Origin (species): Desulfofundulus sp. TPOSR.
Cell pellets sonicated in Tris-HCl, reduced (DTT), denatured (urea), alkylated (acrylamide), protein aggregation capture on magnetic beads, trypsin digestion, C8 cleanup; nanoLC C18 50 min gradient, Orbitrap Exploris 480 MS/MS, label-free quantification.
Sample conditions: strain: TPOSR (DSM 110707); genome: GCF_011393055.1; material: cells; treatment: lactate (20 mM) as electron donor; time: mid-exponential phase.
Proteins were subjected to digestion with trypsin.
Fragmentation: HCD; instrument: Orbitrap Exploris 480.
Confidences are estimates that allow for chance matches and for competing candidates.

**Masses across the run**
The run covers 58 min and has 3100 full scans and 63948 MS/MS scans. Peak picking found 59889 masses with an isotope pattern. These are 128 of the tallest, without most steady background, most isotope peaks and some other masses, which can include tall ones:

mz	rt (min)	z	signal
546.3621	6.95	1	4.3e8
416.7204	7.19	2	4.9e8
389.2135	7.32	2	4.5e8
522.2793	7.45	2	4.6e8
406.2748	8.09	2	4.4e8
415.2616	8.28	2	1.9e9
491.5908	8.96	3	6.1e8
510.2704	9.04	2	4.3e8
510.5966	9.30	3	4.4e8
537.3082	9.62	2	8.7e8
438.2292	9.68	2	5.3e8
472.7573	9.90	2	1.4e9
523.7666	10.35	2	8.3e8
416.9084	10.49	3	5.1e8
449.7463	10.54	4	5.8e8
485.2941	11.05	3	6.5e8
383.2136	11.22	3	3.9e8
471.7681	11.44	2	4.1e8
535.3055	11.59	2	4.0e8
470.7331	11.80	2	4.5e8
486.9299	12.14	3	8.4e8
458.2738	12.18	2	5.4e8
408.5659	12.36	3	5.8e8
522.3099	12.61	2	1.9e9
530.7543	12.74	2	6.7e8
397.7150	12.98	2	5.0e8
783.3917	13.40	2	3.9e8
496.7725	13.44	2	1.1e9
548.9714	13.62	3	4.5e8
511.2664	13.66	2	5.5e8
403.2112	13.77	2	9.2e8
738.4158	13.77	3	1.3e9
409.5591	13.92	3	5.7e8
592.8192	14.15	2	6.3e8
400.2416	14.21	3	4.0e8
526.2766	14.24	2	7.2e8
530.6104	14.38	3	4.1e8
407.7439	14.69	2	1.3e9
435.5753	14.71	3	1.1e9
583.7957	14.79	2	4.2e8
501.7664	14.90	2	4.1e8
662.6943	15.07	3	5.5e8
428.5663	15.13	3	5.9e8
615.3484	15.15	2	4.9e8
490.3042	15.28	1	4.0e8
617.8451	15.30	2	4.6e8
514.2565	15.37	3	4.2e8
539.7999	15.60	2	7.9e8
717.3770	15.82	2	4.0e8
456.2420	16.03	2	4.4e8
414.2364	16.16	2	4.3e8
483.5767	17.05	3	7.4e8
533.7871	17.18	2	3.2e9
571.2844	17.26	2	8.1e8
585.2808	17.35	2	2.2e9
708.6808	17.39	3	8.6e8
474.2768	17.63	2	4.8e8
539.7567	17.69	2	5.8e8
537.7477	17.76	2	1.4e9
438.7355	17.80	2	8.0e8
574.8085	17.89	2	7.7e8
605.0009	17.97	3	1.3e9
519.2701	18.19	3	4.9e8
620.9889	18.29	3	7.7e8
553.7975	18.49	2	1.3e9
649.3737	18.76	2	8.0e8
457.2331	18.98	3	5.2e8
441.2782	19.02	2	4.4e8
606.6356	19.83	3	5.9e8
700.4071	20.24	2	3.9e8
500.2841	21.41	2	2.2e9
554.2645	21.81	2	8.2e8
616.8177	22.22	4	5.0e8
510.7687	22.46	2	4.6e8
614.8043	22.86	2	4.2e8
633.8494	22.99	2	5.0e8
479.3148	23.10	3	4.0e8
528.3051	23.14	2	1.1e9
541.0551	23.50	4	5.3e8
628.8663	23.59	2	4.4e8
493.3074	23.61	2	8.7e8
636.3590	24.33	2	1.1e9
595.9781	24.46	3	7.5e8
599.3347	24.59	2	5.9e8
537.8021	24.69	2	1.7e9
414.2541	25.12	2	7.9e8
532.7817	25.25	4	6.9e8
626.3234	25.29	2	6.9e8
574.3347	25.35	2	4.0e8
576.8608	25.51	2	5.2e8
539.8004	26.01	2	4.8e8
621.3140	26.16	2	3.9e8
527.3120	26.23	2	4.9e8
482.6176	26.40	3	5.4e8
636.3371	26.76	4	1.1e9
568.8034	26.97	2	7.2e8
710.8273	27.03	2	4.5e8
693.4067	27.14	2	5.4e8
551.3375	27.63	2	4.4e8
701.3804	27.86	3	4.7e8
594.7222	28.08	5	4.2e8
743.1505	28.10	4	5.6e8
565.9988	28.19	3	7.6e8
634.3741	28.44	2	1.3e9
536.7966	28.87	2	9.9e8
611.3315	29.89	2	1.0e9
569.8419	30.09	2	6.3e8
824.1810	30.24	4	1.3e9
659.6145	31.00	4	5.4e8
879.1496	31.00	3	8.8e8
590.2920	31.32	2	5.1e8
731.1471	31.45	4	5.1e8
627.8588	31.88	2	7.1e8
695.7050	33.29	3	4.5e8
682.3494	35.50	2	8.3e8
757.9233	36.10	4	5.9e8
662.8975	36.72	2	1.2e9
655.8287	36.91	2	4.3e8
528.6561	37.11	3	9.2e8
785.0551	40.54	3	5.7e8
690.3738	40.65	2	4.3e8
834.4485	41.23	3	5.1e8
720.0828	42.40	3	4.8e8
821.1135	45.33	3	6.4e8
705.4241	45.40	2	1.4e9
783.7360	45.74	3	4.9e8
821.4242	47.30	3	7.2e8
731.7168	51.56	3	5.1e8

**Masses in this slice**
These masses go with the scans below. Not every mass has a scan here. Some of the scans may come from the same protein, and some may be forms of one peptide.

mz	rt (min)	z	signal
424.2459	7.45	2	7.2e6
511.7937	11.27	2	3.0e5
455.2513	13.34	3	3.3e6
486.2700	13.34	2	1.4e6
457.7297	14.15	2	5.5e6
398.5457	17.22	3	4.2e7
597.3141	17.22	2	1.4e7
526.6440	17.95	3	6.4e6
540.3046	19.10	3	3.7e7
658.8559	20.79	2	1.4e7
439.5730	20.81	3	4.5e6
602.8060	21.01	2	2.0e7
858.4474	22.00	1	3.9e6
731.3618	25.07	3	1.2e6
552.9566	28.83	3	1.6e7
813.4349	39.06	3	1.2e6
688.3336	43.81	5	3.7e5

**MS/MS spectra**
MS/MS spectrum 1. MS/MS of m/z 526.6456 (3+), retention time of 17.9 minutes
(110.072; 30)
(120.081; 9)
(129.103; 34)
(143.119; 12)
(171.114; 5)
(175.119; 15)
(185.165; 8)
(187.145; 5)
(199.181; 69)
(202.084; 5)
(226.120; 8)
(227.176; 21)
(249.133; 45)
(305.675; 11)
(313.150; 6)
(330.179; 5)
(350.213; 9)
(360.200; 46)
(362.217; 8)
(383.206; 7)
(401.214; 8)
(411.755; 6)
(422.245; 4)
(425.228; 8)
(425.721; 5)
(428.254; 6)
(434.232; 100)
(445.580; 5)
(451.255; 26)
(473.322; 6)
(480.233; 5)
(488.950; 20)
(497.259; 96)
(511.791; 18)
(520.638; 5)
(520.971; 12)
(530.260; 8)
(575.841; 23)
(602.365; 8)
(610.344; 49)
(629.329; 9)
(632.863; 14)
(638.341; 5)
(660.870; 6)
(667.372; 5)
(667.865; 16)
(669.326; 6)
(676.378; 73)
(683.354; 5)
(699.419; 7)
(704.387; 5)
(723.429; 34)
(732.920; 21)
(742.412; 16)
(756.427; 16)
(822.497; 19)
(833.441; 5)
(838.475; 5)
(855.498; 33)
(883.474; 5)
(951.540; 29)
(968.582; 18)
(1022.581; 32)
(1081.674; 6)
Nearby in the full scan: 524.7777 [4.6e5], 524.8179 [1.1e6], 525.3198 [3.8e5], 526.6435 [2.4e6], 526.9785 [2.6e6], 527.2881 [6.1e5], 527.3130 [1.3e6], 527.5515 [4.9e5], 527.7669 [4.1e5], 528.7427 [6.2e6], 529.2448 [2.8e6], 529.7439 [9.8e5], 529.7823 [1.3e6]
Candidate sequences: {"LLSNKAEVLIHGQR": "99%"}
From: Alanine racemase (SAMN02745219_00488, A0A1M6BRM0, Desulfofundulus thermosubterraneus)
Fragment ions: y1 = 175.119 | y3 = 360.200 | y4 = 497.259 | y4++ = 249.133 | y5 = 610.344 | y5++ = 305.675 | y6 = 723.429 | y6++ = 362.217 | y7 = 822.497 | y7++ = 411.755 | y8 = 951.540 | y9 = 1022.581 | y9++ = 511.791 | y10++ = 575.841 | y11++ = 632.863 | y11+++ = 422.245 | y12++ = 676.378 | y12+++ = 451.255 | y13++ = 732.920 | y13+++ = 488.950 | b2 = 227.176 | b4 = 428.254 | b7 = 756.427 | b8 = 855.498 | b9 = 968.582 | b10 = 1081.674 | y4-NH3 = 480.233 | y12-H2O++ = 667.372 | y12-NH3++ = 667.865 | b8-NH3 = 838.475 | a2 = 199.181 | precursor-H2O+++ = 520.638 | precursor-NH3+++ = 520.971 | internal-SN = 202.084 | internal-SNK = 330.179 | internal-SNKA = 401.214 | imm. H = 110.072

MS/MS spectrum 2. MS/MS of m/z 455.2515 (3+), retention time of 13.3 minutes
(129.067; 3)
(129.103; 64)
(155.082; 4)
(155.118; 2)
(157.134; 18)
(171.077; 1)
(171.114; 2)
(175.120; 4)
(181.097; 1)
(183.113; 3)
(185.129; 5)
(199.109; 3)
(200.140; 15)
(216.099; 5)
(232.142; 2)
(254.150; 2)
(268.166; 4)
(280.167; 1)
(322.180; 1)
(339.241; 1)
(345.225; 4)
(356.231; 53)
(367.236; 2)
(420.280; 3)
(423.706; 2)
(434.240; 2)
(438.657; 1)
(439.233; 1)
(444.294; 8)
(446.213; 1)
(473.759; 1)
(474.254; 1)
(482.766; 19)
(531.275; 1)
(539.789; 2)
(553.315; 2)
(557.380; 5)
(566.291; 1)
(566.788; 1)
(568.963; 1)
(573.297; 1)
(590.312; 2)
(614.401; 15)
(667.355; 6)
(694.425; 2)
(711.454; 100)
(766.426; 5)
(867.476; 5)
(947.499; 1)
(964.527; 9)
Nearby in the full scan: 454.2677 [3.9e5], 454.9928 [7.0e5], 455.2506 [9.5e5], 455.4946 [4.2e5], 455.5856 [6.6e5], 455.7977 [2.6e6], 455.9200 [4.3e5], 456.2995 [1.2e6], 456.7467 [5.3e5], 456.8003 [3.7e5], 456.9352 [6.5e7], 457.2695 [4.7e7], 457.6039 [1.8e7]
Candidate sequences: {"AITNPTVNSYKR": "99%"}
From: Glutamine synthetase (SAMN02745219_02635, A0A1M6JKN4, Desulfofundulus thermosubterraneus)
Fragment ions: y1 = 175.120 | y4 = 553.315 | y5 = 667.355 | y6 = 766.426 | y7 = 867.476 | y7++ = 434.240 | y8 = 964.527 | y8++ = 482.766 | y9++ = 539.789 | y10++ = 590.312 | b2 = 185.129 | y8-NH3 = 947.499 | y8-H2O++ = 473.759 | y8-NH3++ = 474.254 | y9-NH3++ = 531.275 | b3-H2O = 268.166 | a2 = 157.134

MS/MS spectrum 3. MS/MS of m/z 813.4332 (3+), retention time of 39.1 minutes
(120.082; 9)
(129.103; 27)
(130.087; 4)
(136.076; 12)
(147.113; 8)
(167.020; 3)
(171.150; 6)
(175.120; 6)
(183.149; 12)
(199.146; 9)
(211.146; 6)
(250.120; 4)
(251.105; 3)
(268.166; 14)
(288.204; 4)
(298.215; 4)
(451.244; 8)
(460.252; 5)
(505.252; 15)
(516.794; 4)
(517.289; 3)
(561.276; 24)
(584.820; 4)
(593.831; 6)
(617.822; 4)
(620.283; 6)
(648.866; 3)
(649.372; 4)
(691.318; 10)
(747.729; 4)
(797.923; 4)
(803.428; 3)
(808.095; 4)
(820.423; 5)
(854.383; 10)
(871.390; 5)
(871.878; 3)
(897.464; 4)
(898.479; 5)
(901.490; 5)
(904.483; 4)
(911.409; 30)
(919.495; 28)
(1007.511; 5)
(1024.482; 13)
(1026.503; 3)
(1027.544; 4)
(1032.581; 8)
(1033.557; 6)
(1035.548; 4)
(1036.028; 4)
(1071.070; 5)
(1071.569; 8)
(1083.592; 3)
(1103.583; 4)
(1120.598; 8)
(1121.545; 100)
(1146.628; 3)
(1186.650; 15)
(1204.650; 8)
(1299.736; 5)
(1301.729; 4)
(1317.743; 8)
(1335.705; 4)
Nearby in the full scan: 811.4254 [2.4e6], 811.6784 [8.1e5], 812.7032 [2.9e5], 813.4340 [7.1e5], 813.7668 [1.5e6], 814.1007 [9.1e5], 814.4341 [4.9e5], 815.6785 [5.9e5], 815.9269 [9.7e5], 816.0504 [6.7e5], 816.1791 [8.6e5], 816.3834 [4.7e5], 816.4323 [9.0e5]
Candidate sequences: {"KFTTTGPSVIATLPLGYADGWSR": "99%"}
From: Alanine racemase (SAMN02745219_00488, A0A1M6BRM0, Desulfofundulus thermosubterraneus)
Fragment ions: y1 = 175.120 | y4 = 505.252 | y5 = 620.283 | y6 = 691.318 | y7 = 854.383 | y8 = 911.409 | y9 = 1024.482 | y10 = 1121.545 | y10++ = 561.276 | y11++ = 617.822 | b8 = 820.423 | b9 = 919.495 | b9++ = 460.252 | b10 = 1032.581 | b10++ = 516.794 | b12 = 1204.650 | b13 = 1317.743 | b9-H2O = 901.490 | b9-H2O++ = 451.244 | b12-H2O = 1186.650 | b12-H2O++ = 593.831 | b13-H2O = 1299.736 | internal-LP-CO = 183.149 | internal-LP = 211.146 | internal-PLG = 268.166 | imm. F = 120.082 | imm. Y = 136.076

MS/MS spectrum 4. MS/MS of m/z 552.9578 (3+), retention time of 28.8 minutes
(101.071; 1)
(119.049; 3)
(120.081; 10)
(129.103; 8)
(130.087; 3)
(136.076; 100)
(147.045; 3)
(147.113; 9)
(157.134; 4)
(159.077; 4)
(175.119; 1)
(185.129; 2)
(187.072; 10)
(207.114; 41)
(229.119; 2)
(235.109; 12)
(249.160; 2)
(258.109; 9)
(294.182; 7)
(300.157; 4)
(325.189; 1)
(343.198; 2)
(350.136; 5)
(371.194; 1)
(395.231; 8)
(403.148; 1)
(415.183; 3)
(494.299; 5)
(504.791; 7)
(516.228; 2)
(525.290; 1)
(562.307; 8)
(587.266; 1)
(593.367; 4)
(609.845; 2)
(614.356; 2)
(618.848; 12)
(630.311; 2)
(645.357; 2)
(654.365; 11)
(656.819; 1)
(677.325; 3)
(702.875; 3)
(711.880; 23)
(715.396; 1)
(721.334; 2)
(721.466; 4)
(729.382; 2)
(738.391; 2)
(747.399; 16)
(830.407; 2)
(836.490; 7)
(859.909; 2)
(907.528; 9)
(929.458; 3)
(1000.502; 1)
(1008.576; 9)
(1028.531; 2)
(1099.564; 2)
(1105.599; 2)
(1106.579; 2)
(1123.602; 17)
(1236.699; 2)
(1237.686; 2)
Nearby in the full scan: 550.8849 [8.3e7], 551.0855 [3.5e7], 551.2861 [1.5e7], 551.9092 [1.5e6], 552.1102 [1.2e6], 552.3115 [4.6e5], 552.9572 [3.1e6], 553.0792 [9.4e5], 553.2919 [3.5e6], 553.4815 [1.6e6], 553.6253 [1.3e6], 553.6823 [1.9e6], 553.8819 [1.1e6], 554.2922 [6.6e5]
Candidate sequences: {"YADALDTADKVVTFK": "99%"}
From: Glutamine synthetase (SAMN02745219_02635, A0A1M6JKN4, Desulfofundulus thermosubterraneus)
Fragment ions: y1 = 147.113 | y2 = 294.182 | y3 = 395.231 | y4 = 494.299 | y5 = 593.367 | y6 = 721.466 | y7 = 836.490 | y8 = 907.528 | y9 = 1008.576 | y9++ = 504.791 | y10 = 1123.602 | y10++ = 562.307 | y11 = 1236.699 | y11++ = 618.848 | y12++ = 654.365 | y13++ = 711.880 | y14++ = 747.399 | b2 = 235.109 | b3 = 350.136 | y1-H2O = 129.103 | y1-NH3 = 130.087 | y10-H2O = 1105.599 | y10-NH3 = 1106.579 | y11-H2O++ = 609.845 | y12-H2O++ = 645.357 | y13-H2O++ = 702.875 | y14-H2O++ = 738.391 | a2 = 207.114 | internal-AL-CO = 157.134 | internal-AD-CO = 159.077 | internal-AL = 185.129 | internal-AD = 187.072 | internal-LD = 229.119 | internal-ADA = 258.109 | internal-DAL = 300.157 | internal-DKV = 343.198 | internal-ADAL = 371.194 | internal-DTAD = 403.148 | internal-DALD = 415.183 | imm. F = 120.081 | imm. Y = 136.076

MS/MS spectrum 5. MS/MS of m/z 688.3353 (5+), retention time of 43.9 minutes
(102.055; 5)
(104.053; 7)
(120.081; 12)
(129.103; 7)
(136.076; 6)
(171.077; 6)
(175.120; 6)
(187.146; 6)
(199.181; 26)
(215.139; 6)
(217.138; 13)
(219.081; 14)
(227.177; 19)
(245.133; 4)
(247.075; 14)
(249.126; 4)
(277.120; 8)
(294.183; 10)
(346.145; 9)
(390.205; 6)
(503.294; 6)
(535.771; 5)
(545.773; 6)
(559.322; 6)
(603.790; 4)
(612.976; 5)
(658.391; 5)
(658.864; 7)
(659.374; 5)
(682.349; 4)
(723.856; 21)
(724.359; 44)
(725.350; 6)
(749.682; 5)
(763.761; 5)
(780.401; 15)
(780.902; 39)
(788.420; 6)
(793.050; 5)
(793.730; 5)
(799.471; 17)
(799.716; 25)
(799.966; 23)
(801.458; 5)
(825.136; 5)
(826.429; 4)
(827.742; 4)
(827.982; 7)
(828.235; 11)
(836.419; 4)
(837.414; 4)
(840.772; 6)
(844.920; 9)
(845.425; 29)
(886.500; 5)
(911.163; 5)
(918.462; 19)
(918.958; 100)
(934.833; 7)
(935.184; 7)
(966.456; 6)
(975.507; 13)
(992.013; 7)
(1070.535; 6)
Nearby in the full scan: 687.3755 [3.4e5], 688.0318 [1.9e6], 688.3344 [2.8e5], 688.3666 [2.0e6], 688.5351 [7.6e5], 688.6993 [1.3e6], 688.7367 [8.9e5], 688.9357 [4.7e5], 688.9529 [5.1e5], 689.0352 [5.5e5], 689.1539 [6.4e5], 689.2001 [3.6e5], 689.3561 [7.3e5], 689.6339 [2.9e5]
Candidate sequences: {"DMVLTLEQMGFEIEASHHEVAPGQHEIDFK": "60%"}
From: Glutamine synthetase (SAMN02745219_02635, A0A1M6JKN4, Desulfofundulus thermosubterraneus), if the peptide is right
Fragment ions: y2 = 294.183 | y9 = 1070.535 | y9++ = 535.771 | y21+++ = 793.050 | b2 = 247.075 | b3 = 346.145 | b17++ = 966.456 | y1-H2O = 129.103 | a2 = 219.081 | imm. E = 102.055 | imm. M = 104.053 | imm. F = 120.081

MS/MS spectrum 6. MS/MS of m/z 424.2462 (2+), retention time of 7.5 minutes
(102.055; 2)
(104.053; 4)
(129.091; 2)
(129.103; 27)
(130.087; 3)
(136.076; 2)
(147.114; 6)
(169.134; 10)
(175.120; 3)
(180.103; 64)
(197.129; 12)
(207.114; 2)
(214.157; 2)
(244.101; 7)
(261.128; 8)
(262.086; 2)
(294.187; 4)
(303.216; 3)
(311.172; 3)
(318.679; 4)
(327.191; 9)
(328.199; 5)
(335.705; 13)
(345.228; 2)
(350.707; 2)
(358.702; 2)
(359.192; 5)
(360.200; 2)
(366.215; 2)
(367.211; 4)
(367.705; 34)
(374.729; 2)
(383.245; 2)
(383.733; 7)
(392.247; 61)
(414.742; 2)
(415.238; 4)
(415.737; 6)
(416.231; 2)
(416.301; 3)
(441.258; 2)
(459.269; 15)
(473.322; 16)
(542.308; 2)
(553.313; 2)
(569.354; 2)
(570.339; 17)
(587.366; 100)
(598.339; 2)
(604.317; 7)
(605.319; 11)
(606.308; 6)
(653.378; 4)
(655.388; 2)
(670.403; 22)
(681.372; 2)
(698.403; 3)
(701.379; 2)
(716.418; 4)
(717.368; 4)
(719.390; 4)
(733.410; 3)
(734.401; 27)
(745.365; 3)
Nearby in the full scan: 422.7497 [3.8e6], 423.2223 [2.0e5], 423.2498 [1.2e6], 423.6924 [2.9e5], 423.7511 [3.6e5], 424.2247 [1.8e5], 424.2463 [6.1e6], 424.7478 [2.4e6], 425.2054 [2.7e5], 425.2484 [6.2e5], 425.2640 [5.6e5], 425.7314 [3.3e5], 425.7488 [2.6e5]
Candidate sequences: {"LM[Oxidation]NGLRK": "99%"}
From: Large ribosomal subunit protein bL20 (rplT, A0A1M6F744, Desulfofundulus thermosubterraneus)
Fragment ions: y1 = 147.114 | y2 = 303.216 | y3 = 416.301 | y4 = 473.322 | y5 = 587.366 | y5++ = 294.187 | y6 = 734.401 | y6++ = 367.705 | b2 = 261.128 | b6 = 701.379 | y1-H2O = 129.103 | y1-NH3 = 130.087 | y5-NH3 = 570.339 | y6-CH4SO = 670.403 | y6-CH4SO++ = 335.705 | y6-NH3++ = 359.192 | b2-CH4SO = 197.129 | b3-CH4SO = 311.172 | precursor-CH4SO++ = 392.247 | precursor-H2O++ = 415.238 | precursor-NH3++ = 415.737 | internal-M[Oxidation]N = 262.086 | internal-NGLR = 441.258 | imm. M = 104.053

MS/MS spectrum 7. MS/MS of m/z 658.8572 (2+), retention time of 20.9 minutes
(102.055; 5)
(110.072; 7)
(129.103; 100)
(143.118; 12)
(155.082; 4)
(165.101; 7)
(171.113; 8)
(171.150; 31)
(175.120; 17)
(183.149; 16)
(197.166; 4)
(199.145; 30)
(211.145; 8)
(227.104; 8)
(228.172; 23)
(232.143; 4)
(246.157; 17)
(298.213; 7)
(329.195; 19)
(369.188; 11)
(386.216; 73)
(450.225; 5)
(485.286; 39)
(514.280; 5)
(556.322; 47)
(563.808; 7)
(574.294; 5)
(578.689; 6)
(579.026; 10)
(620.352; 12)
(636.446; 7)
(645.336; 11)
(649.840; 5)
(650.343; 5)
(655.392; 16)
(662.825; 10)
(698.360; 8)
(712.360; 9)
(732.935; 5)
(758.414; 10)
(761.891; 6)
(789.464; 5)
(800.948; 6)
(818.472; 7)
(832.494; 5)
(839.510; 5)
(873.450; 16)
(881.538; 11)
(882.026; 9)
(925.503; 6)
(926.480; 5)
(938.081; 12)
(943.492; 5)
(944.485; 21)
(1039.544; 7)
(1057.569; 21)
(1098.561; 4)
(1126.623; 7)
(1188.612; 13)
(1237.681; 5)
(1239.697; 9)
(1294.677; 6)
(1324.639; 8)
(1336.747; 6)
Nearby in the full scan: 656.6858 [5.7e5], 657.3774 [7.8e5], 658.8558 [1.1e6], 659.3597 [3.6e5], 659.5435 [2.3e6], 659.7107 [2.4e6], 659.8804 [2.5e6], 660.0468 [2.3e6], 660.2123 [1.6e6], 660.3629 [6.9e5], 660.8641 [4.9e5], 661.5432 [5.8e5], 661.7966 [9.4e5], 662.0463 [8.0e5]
Candidate sequences: {"KMLADLAVNDAR": "99%"}
From: Large ribosomal subunit protein bL20 (rplT, A0A1M6F744, Desulfofundulus thermosubterraneus)
Fragment ions: y1 = 175.120 | y2 = 246.157 | y5 = 574.294 | y6 = 645.336 | y7 = 758.414 | y8 = 873.450 | y9 = 944.485 | y10 = 1057.569 | y11 = 1188.612 | y9-H2O = 926.480 | precursor-NH3++ = 650.343

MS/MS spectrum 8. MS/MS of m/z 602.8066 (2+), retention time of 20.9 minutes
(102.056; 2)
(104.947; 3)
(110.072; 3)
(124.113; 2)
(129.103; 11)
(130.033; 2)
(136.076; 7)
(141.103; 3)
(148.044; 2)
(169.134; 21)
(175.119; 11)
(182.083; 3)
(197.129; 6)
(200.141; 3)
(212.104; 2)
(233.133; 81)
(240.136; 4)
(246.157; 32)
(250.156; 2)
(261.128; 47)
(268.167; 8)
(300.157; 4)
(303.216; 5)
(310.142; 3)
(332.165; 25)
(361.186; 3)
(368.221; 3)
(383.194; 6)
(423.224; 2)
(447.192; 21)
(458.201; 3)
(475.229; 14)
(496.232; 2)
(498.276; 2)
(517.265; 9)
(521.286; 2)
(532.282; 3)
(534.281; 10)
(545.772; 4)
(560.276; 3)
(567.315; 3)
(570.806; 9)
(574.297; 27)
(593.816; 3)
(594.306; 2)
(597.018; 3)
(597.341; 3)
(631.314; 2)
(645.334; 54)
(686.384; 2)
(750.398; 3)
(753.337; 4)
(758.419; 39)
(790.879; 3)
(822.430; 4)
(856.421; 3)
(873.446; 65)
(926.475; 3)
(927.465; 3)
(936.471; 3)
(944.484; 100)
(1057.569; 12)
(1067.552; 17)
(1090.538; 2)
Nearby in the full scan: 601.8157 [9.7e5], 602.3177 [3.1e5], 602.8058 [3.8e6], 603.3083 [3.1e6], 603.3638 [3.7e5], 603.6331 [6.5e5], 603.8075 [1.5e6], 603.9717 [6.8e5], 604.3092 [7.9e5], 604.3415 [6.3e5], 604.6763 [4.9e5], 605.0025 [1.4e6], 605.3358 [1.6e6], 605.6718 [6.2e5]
Compared with scan 7, the neutral mass is about 112.10 Da lighter. The peaks in common include scan 7's y1, y2, y5, y6, y7, y8, y9 and y10.
Candidate sequences: {"M[Oxidation]LADLAVNDAR": "99%"}
From: Large ribosomal subunit protein bL20 (rplT, A0A1M6F744, Desulfofundulus thermosubterraneus)
Fragment ions: y1 = 175.119 | y2 = 246.157 | y3 = 361.186 | y4 = 475.229 | y5 = 574.297 | y6 = 645.334 | y7 = 758.419 | y8 = 873.446 | y9 = 944.484 | y10 = 1057.569 | b2 = 261.128 | b3 = 332.165 | b4 = 447.192 | b5 = 560.276 | b6 = 631.314 | y4-NH3 = 458.201 | y8-NH3 = 856.421 | y9-H2O = 926.475 | y9-NH3 = 927.465 | b2-CH4SO = 197.129 | b3-CH4SO = 268.167 | b4-CH4SO = 383.194 | b6-CH4SO = 567.315 | a2 = 233.133 | a5 = 532.282 | precursor-CH4SO++ = 570.806 | internal-LAD = 300.157

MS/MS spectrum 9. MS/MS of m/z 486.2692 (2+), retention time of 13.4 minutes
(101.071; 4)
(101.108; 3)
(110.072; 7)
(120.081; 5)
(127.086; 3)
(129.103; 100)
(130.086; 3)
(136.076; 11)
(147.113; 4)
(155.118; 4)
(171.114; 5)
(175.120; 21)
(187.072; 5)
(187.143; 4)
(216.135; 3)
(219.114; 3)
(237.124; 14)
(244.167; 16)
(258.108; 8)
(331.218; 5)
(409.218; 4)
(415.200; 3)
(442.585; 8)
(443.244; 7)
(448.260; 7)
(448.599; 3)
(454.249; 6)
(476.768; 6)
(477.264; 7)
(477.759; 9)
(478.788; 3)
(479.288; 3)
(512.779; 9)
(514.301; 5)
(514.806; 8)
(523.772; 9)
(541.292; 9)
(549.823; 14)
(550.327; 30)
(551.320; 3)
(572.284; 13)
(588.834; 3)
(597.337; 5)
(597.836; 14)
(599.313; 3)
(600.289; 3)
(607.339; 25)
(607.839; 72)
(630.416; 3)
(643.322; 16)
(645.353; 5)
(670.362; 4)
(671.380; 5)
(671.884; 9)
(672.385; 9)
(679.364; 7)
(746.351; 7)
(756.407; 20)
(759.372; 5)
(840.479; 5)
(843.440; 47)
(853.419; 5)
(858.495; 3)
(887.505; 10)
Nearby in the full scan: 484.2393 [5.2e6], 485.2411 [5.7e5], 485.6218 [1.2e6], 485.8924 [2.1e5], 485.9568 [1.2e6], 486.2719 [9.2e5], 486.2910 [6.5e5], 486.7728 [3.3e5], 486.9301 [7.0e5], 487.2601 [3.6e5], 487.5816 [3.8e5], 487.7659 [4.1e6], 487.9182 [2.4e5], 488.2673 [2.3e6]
Candidate sequences: {"KSLAYAYR": "99%"}
From: Large ribosomal subunit protein bL20 (rplT, A0A1M6F744, Desulfofundulus thermosubterraneus)
Fragment ions: y1 = 175.120 | y3 = 409.218 | y4 = 572.284 | y5 = 643.322 | y6 = 756.407 | y7 = 843.440 | b2 = 216.135 | a1 = 101.108 | precursor-H2O++ = 477.264 | precursor-NH3++ = 477.759 | imm. Y = 136.076

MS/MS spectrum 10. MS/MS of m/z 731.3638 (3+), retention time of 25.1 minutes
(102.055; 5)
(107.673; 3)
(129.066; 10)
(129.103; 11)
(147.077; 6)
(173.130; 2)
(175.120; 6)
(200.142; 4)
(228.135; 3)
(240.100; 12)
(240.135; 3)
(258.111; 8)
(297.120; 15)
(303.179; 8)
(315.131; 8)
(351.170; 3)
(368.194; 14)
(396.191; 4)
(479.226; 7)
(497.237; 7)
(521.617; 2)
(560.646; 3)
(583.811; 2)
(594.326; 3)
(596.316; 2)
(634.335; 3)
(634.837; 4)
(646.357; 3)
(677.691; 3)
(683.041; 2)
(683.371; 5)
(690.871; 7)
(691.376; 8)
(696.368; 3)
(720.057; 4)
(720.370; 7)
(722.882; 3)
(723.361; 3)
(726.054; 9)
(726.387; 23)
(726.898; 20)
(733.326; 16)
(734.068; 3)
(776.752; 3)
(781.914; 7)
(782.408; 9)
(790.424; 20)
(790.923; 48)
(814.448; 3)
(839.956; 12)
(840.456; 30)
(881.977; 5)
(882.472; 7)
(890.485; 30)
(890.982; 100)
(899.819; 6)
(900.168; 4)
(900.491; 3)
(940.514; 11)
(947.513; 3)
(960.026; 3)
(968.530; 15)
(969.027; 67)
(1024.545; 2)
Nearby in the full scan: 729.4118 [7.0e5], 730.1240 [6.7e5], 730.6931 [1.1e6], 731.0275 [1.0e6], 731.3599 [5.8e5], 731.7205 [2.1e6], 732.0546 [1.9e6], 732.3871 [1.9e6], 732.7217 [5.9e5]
Candidate sequences: not identified

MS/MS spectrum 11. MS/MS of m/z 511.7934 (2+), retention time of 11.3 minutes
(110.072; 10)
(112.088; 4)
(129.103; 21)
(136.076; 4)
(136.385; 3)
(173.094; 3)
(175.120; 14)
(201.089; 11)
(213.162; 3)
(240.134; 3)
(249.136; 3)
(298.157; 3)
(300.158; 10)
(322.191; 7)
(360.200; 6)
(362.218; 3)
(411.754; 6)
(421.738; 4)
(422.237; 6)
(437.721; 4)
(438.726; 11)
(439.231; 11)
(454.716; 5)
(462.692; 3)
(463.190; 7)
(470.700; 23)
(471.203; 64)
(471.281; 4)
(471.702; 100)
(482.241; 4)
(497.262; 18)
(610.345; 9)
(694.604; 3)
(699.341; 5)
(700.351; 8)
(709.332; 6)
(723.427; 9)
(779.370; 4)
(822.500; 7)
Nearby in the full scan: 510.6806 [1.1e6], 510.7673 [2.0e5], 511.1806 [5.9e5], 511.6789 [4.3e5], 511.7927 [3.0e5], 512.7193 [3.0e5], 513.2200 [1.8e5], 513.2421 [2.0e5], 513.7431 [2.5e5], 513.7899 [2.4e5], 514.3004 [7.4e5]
Relative to scan 1, the neutral mass is about 555.34 Da lighter. The peaks in common include that scan's y3, y4, y4++, y5, y6, y6++, y7 and y7++. Shifted by that mass: scan 1's b7 to 201.089 (b2 here), b8 to 300.158 (b3 here).
Candidate sequences: {"AEVLIHGQR": "99%"}
From: Alanine racemase (SAMN02745219_00488, A0A1M6BRM0, Desulfofundulus thermosubterraneus)
Fragment ions: y1 = 175.120 | y3 = 360.200 | y4 = 497.262 | y4++ = 249.136 | y5 = 610.345 | y6 = 723.427 | y6++ = 362.218 | y7 = 822.500 | y7++ = 411.754 | b2 = 201.089 | b3 = 300.158 | a2 = 173.094 | imm. H = 110.072 | imm. R-NH3 = 112.088

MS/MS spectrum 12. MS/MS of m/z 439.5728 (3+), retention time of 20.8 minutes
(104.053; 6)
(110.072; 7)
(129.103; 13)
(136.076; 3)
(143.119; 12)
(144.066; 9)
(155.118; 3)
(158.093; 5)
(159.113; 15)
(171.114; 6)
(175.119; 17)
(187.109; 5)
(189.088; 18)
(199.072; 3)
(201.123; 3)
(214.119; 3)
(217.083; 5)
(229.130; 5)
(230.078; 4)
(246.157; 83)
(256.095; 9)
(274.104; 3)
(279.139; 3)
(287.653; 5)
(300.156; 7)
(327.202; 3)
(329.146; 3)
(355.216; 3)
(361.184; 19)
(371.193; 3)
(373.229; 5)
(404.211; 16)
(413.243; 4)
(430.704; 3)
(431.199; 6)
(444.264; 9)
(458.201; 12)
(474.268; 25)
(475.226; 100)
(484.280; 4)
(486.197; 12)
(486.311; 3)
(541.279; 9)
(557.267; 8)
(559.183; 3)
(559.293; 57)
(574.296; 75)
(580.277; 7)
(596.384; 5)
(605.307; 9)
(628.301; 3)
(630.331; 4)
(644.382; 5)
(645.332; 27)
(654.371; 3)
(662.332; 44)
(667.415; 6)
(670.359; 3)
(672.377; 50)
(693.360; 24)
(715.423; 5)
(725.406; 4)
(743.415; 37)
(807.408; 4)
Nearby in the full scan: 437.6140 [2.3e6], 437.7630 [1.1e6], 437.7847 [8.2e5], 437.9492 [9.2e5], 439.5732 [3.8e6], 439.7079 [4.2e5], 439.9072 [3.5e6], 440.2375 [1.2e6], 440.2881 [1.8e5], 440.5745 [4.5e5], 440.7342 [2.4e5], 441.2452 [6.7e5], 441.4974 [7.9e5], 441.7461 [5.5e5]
The same neutral mass as scan 7, in a different charge state and at about the same time. The peaks in common include scan 7's y1, y2, y5 and y6.
Candidate sequences: {"KMLADLAVNDAR": "99%"}
From: Large ribosomal subunit protein bL20 (rplT, A0A1M6F744, Desulfofundulus thermosubterraneus)
Fragment ions: y1 = 175.119 | y2 = 246.157 | y3 = 361.184 | y4 = 475.226 | y5 = 574.296 | y5++ = 287.653 | y6 = 645.332 | b3 = 373.229 | b4 = 444.264 | b5 = 559.293 | b6 = 672.377 | b7 = 743.415 | y1-NH3 = 158.093 | y2-NH3 = 229.130 | y4-NH3 = 458.201 | y5-NH3 = 557.267 | y5-NH3++ = 279.139 | y6-NH3 = 628.301 | b3-H2O = 355.216 | b5-H2O = 541.279 | b6-H2O = 654.371 | b7-H2O = 725.406 | a6 = 644.382 | a7 = 715.423 | internal-AV-CO = 143.119 | internal-AV = 171.114 | internal-VN = 214.119 | internal-ND = 230.078 | internal-LAD = 300.156 | internal-VND = 329.146 | internal-ADLA = 371.193 | internal-LADL = 413.243 | internal-MLAD = 431.199 | imm. M = 104.053

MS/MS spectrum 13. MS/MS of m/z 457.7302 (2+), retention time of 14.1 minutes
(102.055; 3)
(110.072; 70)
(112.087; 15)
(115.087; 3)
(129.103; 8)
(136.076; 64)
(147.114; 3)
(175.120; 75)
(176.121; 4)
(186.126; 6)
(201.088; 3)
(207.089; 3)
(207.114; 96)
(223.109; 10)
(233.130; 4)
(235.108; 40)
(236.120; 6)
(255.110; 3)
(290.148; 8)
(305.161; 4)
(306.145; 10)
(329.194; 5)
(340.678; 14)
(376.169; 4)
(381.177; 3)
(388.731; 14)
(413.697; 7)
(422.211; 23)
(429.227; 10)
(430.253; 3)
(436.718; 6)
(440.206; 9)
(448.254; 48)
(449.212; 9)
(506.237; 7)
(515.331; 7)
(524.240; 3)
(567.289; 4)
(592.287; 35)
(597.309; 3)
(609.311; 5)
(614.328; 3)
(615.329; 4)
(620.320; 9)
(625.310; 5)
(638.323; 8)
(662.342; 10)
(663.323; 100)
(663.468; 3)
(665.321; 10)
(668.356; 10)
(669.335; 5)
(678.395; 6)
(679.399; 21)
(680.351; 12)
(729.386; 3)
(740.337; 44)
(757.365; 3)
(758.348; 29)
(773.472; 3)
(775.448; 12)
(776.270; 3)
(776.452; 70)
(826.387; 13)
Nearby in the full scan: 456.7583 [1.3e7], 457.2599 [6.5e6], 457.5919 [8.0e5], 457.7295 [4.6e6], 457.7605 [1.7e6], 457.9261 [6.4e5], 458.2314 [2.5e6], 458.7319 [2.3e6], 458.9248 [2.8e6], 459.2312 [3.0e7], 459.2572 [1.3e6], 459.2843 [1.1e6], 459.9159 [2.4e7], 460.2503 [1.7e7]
Candidate sequences: {"AYAYRDR": "95%"}
From: Large ribosomal subunit protein bL20 (rplT, A0A1M6F744, Desulfofundulus thermosubterraneus)
Fragment ions: y1 = 175.120 | y2 = 290.148 | y4 = 609.311 | y4++ = 305.161 | y5 = 680.351 | y5++ = 340.678 | y6++ = 422.211 | b2 = 235.108 | b3 = 306.145 | b5 = 625.310 | b6 = 740.337 | y3-NH3 = 429.227 | y4-NH3 = 592.287 | y5-H2O = 662.342 | y5-NH3 = 663.323 | y6-NH3 = 826.387 | y6-NH3++ = 413.697 | a2 = 207.114 | precursor-NH3++ = 449.212 | internal-AYRD = 506.237 | imm. R-NH3 = 112.087 | imm. Y = 136.076 | y1 isotope = 176.121

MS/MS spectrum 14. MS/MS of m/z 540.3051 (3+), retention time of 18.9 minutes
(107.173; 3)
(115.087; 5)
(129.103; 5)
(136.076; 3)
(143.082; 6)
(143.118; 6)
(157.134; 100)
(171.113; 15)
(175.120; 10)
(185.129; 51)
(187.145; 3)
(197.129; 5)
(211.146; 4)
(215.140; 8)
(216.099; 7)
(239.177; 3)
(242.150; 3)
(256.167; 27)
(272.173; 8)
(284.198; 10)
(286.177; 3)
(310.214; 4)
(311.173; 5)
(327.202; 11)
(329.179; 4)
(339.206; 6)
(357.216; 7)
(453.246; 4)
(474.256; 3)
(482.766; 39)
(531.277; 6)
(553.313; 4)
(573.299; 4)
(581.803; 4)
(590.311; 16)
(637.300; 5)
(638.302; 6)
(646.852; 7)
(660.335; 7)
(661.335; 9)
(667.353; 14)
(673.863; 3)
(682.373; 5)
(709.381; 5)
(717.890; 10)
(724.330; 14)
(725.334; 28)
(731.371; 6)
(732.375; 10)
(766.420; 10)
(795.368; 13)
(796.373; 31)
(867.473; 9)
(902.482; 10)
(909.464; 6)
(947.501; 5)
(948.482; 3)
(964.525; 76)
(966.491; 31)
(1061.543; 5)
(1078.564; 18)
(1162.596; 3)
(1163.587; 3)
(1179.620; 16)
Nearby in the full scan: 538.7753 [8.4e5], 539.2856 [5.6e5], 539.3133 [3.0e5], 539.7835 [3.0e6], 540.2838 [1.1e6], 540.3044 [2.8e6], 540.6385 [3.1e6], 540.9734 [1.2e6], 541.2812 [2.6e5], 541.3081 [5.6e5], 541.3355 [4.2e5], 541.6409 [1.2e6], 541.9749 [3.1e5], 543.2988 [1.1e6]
Relative to scan 2, the neutral mass is about 255.16 Da heavier. Recurring here: that scan's y1, y4, y5, y6, y7, y8, y8++ and y10++.
Candidate sequences: {"AIAAITNPTVNSYKR": "99%"}
From: Glutamine synthetase (SAMN02745219_02635, A0A1M6JKN4, Desulfofundulus thermosubterraneus)
Fragment ions: y1 = 175.120 | y4 = 553.313 | y5 = 667.353 | y6 = 766.420 | y7 = 867.473 | y8 = 964.525 | y8++ = 482.766 | y9 = 1078.564 | y10 = 1179.620 | y10++ = 590.311 | y11++ = 646.852 | y12++ = 682.373 | y13++ = 717.890 | b2 = 185.129 | b3 = 256.167 | b4 = 327.202 | y8-NH3 = 947.501 | y8-NH3++ = 474.256 | y9-NH3 = 1061.543 | y9-NH3++ = 531.277 | y10-NH3 = 1162.596 | y10-NH3++ = 581.803 | y12-NH3++ = 673.863 | y13-NH3++ = 709.381 | a2 = 157.134 | internal-AA-CO = 115.087 | internal-AA = 143.082 | internal-IT-CO = 187.145 | internal-IT-H2O = 197.129 | internal-IT = 215.140 | internal-TN = 216.099 | internal-AIT = 286.177 | internal-AAIT = 357.216 | imm. Y = 136.076

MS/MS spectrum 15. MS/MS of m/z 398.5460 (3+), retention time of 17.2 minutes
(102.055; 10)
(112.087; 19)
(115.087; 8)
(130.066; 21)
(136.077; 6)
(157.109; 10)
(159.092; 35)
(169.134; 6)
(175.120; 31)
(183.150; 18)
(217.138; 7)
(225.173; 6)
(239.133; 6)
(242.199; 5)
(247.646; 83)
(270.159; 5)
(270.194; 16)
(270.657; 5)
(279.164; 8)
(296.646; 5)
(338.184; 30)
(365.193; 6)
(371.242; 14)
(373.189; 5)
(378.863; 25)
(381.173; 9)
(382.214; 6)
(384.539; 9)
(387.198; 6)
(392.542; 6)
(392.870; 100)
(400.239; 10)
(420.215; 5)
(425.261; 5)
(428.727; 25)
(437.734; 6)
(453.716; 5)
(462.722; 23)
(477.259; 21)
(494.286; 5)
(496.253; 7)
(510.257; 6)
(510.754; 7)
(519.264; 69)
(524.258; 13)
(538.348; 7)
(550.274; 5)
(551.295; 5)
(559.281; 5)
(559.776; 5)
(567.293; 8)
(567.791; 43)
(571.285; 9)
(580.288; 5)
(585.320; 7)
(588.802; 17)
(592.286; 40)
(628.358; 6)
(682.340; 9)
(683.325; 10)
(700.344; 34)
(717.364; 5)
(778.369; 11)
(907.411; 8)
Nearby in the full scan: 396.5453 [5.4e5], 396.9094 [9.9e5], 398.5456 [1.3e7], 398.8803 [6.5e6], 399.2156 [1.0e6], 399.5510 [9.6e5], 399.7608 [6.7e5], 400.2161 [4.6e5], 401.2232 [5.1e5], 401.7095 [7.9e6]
Candidate sequences: {"RIEWDRYR": "99%"}
From: Glutamine synthetase (SAMN02745219_02635, A0A1M6JKN4, Desulfofundulus thermosubterraneus)
Fragment ions: y1 = 175.120 | y2 = 338.184 | y3 = 494.286 | y3++ = 247.646 | y6++ = 462.722 | y7++ = 519.264 | b2 = 270.194 | b4 = 585.320 | b5 = 700.344 | b6++ = 428.727 | b7++ = 510.257 | y1-H2O = 157.109 | y3-NH3 = 477.259 | y3-NH3++ = 239.133 | y4-NH3 = 592.286 | y4-NH3++ = 296.646 | y5-NH3 = 778.369 | y6-NH3 = 907.411 | y6-H2O++ = 453.716 | y7-NH3++ = 510.754 | b3-NH3 = 382.214 | b5-H2O = 682.340 | b6-NH3++ = 420.215 | a2 = 242.199 | a3 = 371.242 | precursor-H2O+++ = 392.542 | precursor-NH3+++ = 392.870 | imm. E = 102.055 | imm. R-NH3 = 112.087 | imm. Y = 136.077 | imm. W = 159.092

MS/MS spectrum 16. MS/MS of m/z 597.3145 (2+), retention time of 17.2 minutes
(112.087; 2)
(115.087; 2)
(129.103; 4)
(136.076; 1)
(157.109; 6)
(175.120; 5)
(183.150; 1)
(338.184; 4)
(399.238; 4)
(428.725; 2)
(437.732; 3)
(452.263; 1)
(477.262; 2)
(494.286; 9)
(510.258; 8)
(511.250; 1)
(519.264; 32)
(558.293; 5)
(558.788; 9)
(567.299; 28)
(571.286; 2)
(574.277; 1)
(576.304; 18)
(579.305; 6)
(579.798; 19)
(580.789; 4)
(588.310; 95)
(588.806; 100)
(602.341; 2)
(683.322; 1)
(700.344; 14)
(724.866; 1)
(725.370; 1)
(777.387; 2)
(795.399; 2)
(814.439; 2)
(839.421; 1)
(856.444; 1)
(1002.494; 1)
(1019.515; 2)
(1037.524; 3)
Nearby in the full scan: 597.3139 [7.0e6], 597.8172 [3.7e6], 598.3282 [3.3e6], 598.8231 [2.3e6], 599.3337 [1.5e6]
The same neutral mass as scan 15, at another charge and at about the same time. Recurring here: that scan's b5, b6++, b7++, y1, y2, y3 and y7++.
Candidate sequences: {"RIEWDRYR": "99%"}
From: Glutamine synthetase (SAMN02745219_02635, A0A1M6JKN4, Desulfofundulus thermosubterraneus)
Fragment ions: y1 = 175.120 | y2 = 338.184 | y3 = 494.286 | y5 = 795.399 | y7 = 1037.524 | y7++ = 519.264 | b3 = 399.238 | b5 = 700.344 | b6 = 856.444 | b6++ = 428.725 | b7 = 1019.515 | b7++ = 510.258 | y1-H2O = 157.109 | y3-NH3 = 477.262 | y5-H2O = 777.387 | b5-NH3 = 683.322 | b6-NH3 = 839.421 | b7-NH3 = 1002.494 | precursor-H2O++ = 588.310 | precursor-NH3++ = 588.806 | imm. R-NH3 = 112.087 | imm. Y = 136.076

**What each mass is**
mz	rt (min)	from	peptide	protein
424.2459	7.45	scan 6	LM[Oxidation]NGLRK	rplT
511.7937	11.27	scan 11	AEVLIHGQR	Alanine racemase (A0A1M6BRM0)
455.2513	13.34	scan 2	AITNPTVNSYKR	Glutamine synthetase (A0A1M6JKN4)
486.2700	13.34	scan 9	KSLAYAYR	rplT
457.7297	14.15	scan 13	AYAYRDR	rplT
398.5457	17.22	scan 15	RIEWDRYR	Glutamine synthetase (A0A1M6JKN4)
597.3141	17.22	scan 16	RIEWDRYR	Glutamine synthetase (A0A1M6JKN4)
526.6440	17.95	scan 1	LLSNKAEVLIHGQR	Alanine racemase (A0A1M6BRM0)
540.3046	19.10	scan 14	AIAAITNPTVNSYKR	Glutamine synthetase (A0A1M6JKN4)
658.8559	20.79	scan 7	KMLADLAVNDAR	rplT
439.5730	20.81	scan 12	KMLADLAVNDAR	rplT
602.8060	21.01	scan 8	M[Oxidation]LADLAVNDAR	rplT
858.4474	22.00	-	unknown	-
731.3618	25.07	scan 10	unknown	-
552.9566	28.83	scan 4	YADALDTADKVVTFK	Glutamine synthetase (A0A1M6JKN4)
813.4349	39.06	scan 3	KFTTTGPSVIATLPLGYADGWSR	Alanine racemase (A0A1M6BRM0)
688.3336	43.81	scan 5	DMVLTLEQMGFEIEASHHEVAPGQHEIDFK (uncertain)	Glutamine synthetase (A0A1M6JKN4), if the peptide is right

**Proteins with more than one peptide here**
- Scans 1, 3 and 11: 3 peptides of Alanine racemase (SAMN02745219_00488, A0A1M6BRM0, Desulfofundulus thermosubterraneus). These scans cover residues 273-309 of its 379 residues.
- Scans 2, 4, 14, 15 and 16: 4 peptides of Glutamine synthetase (SAMN02745219_02635, A0A1M6JKN4, Desulfofundulus thermosubterraneus). These scans cover residues 200-214, 283-297 and 421-428 of its 443 residues. Scan 5 may belong here too.
- Scans 6, 7, 8, 9, 12 and 13: 5 peptides of Large ribosomal subunit protein bL20 (rplT, A0A1M6F744, Desulfofundulus thermosubterraneus). These scans cover residues 41-50, 79-85 and 93-104 of its 119 residues.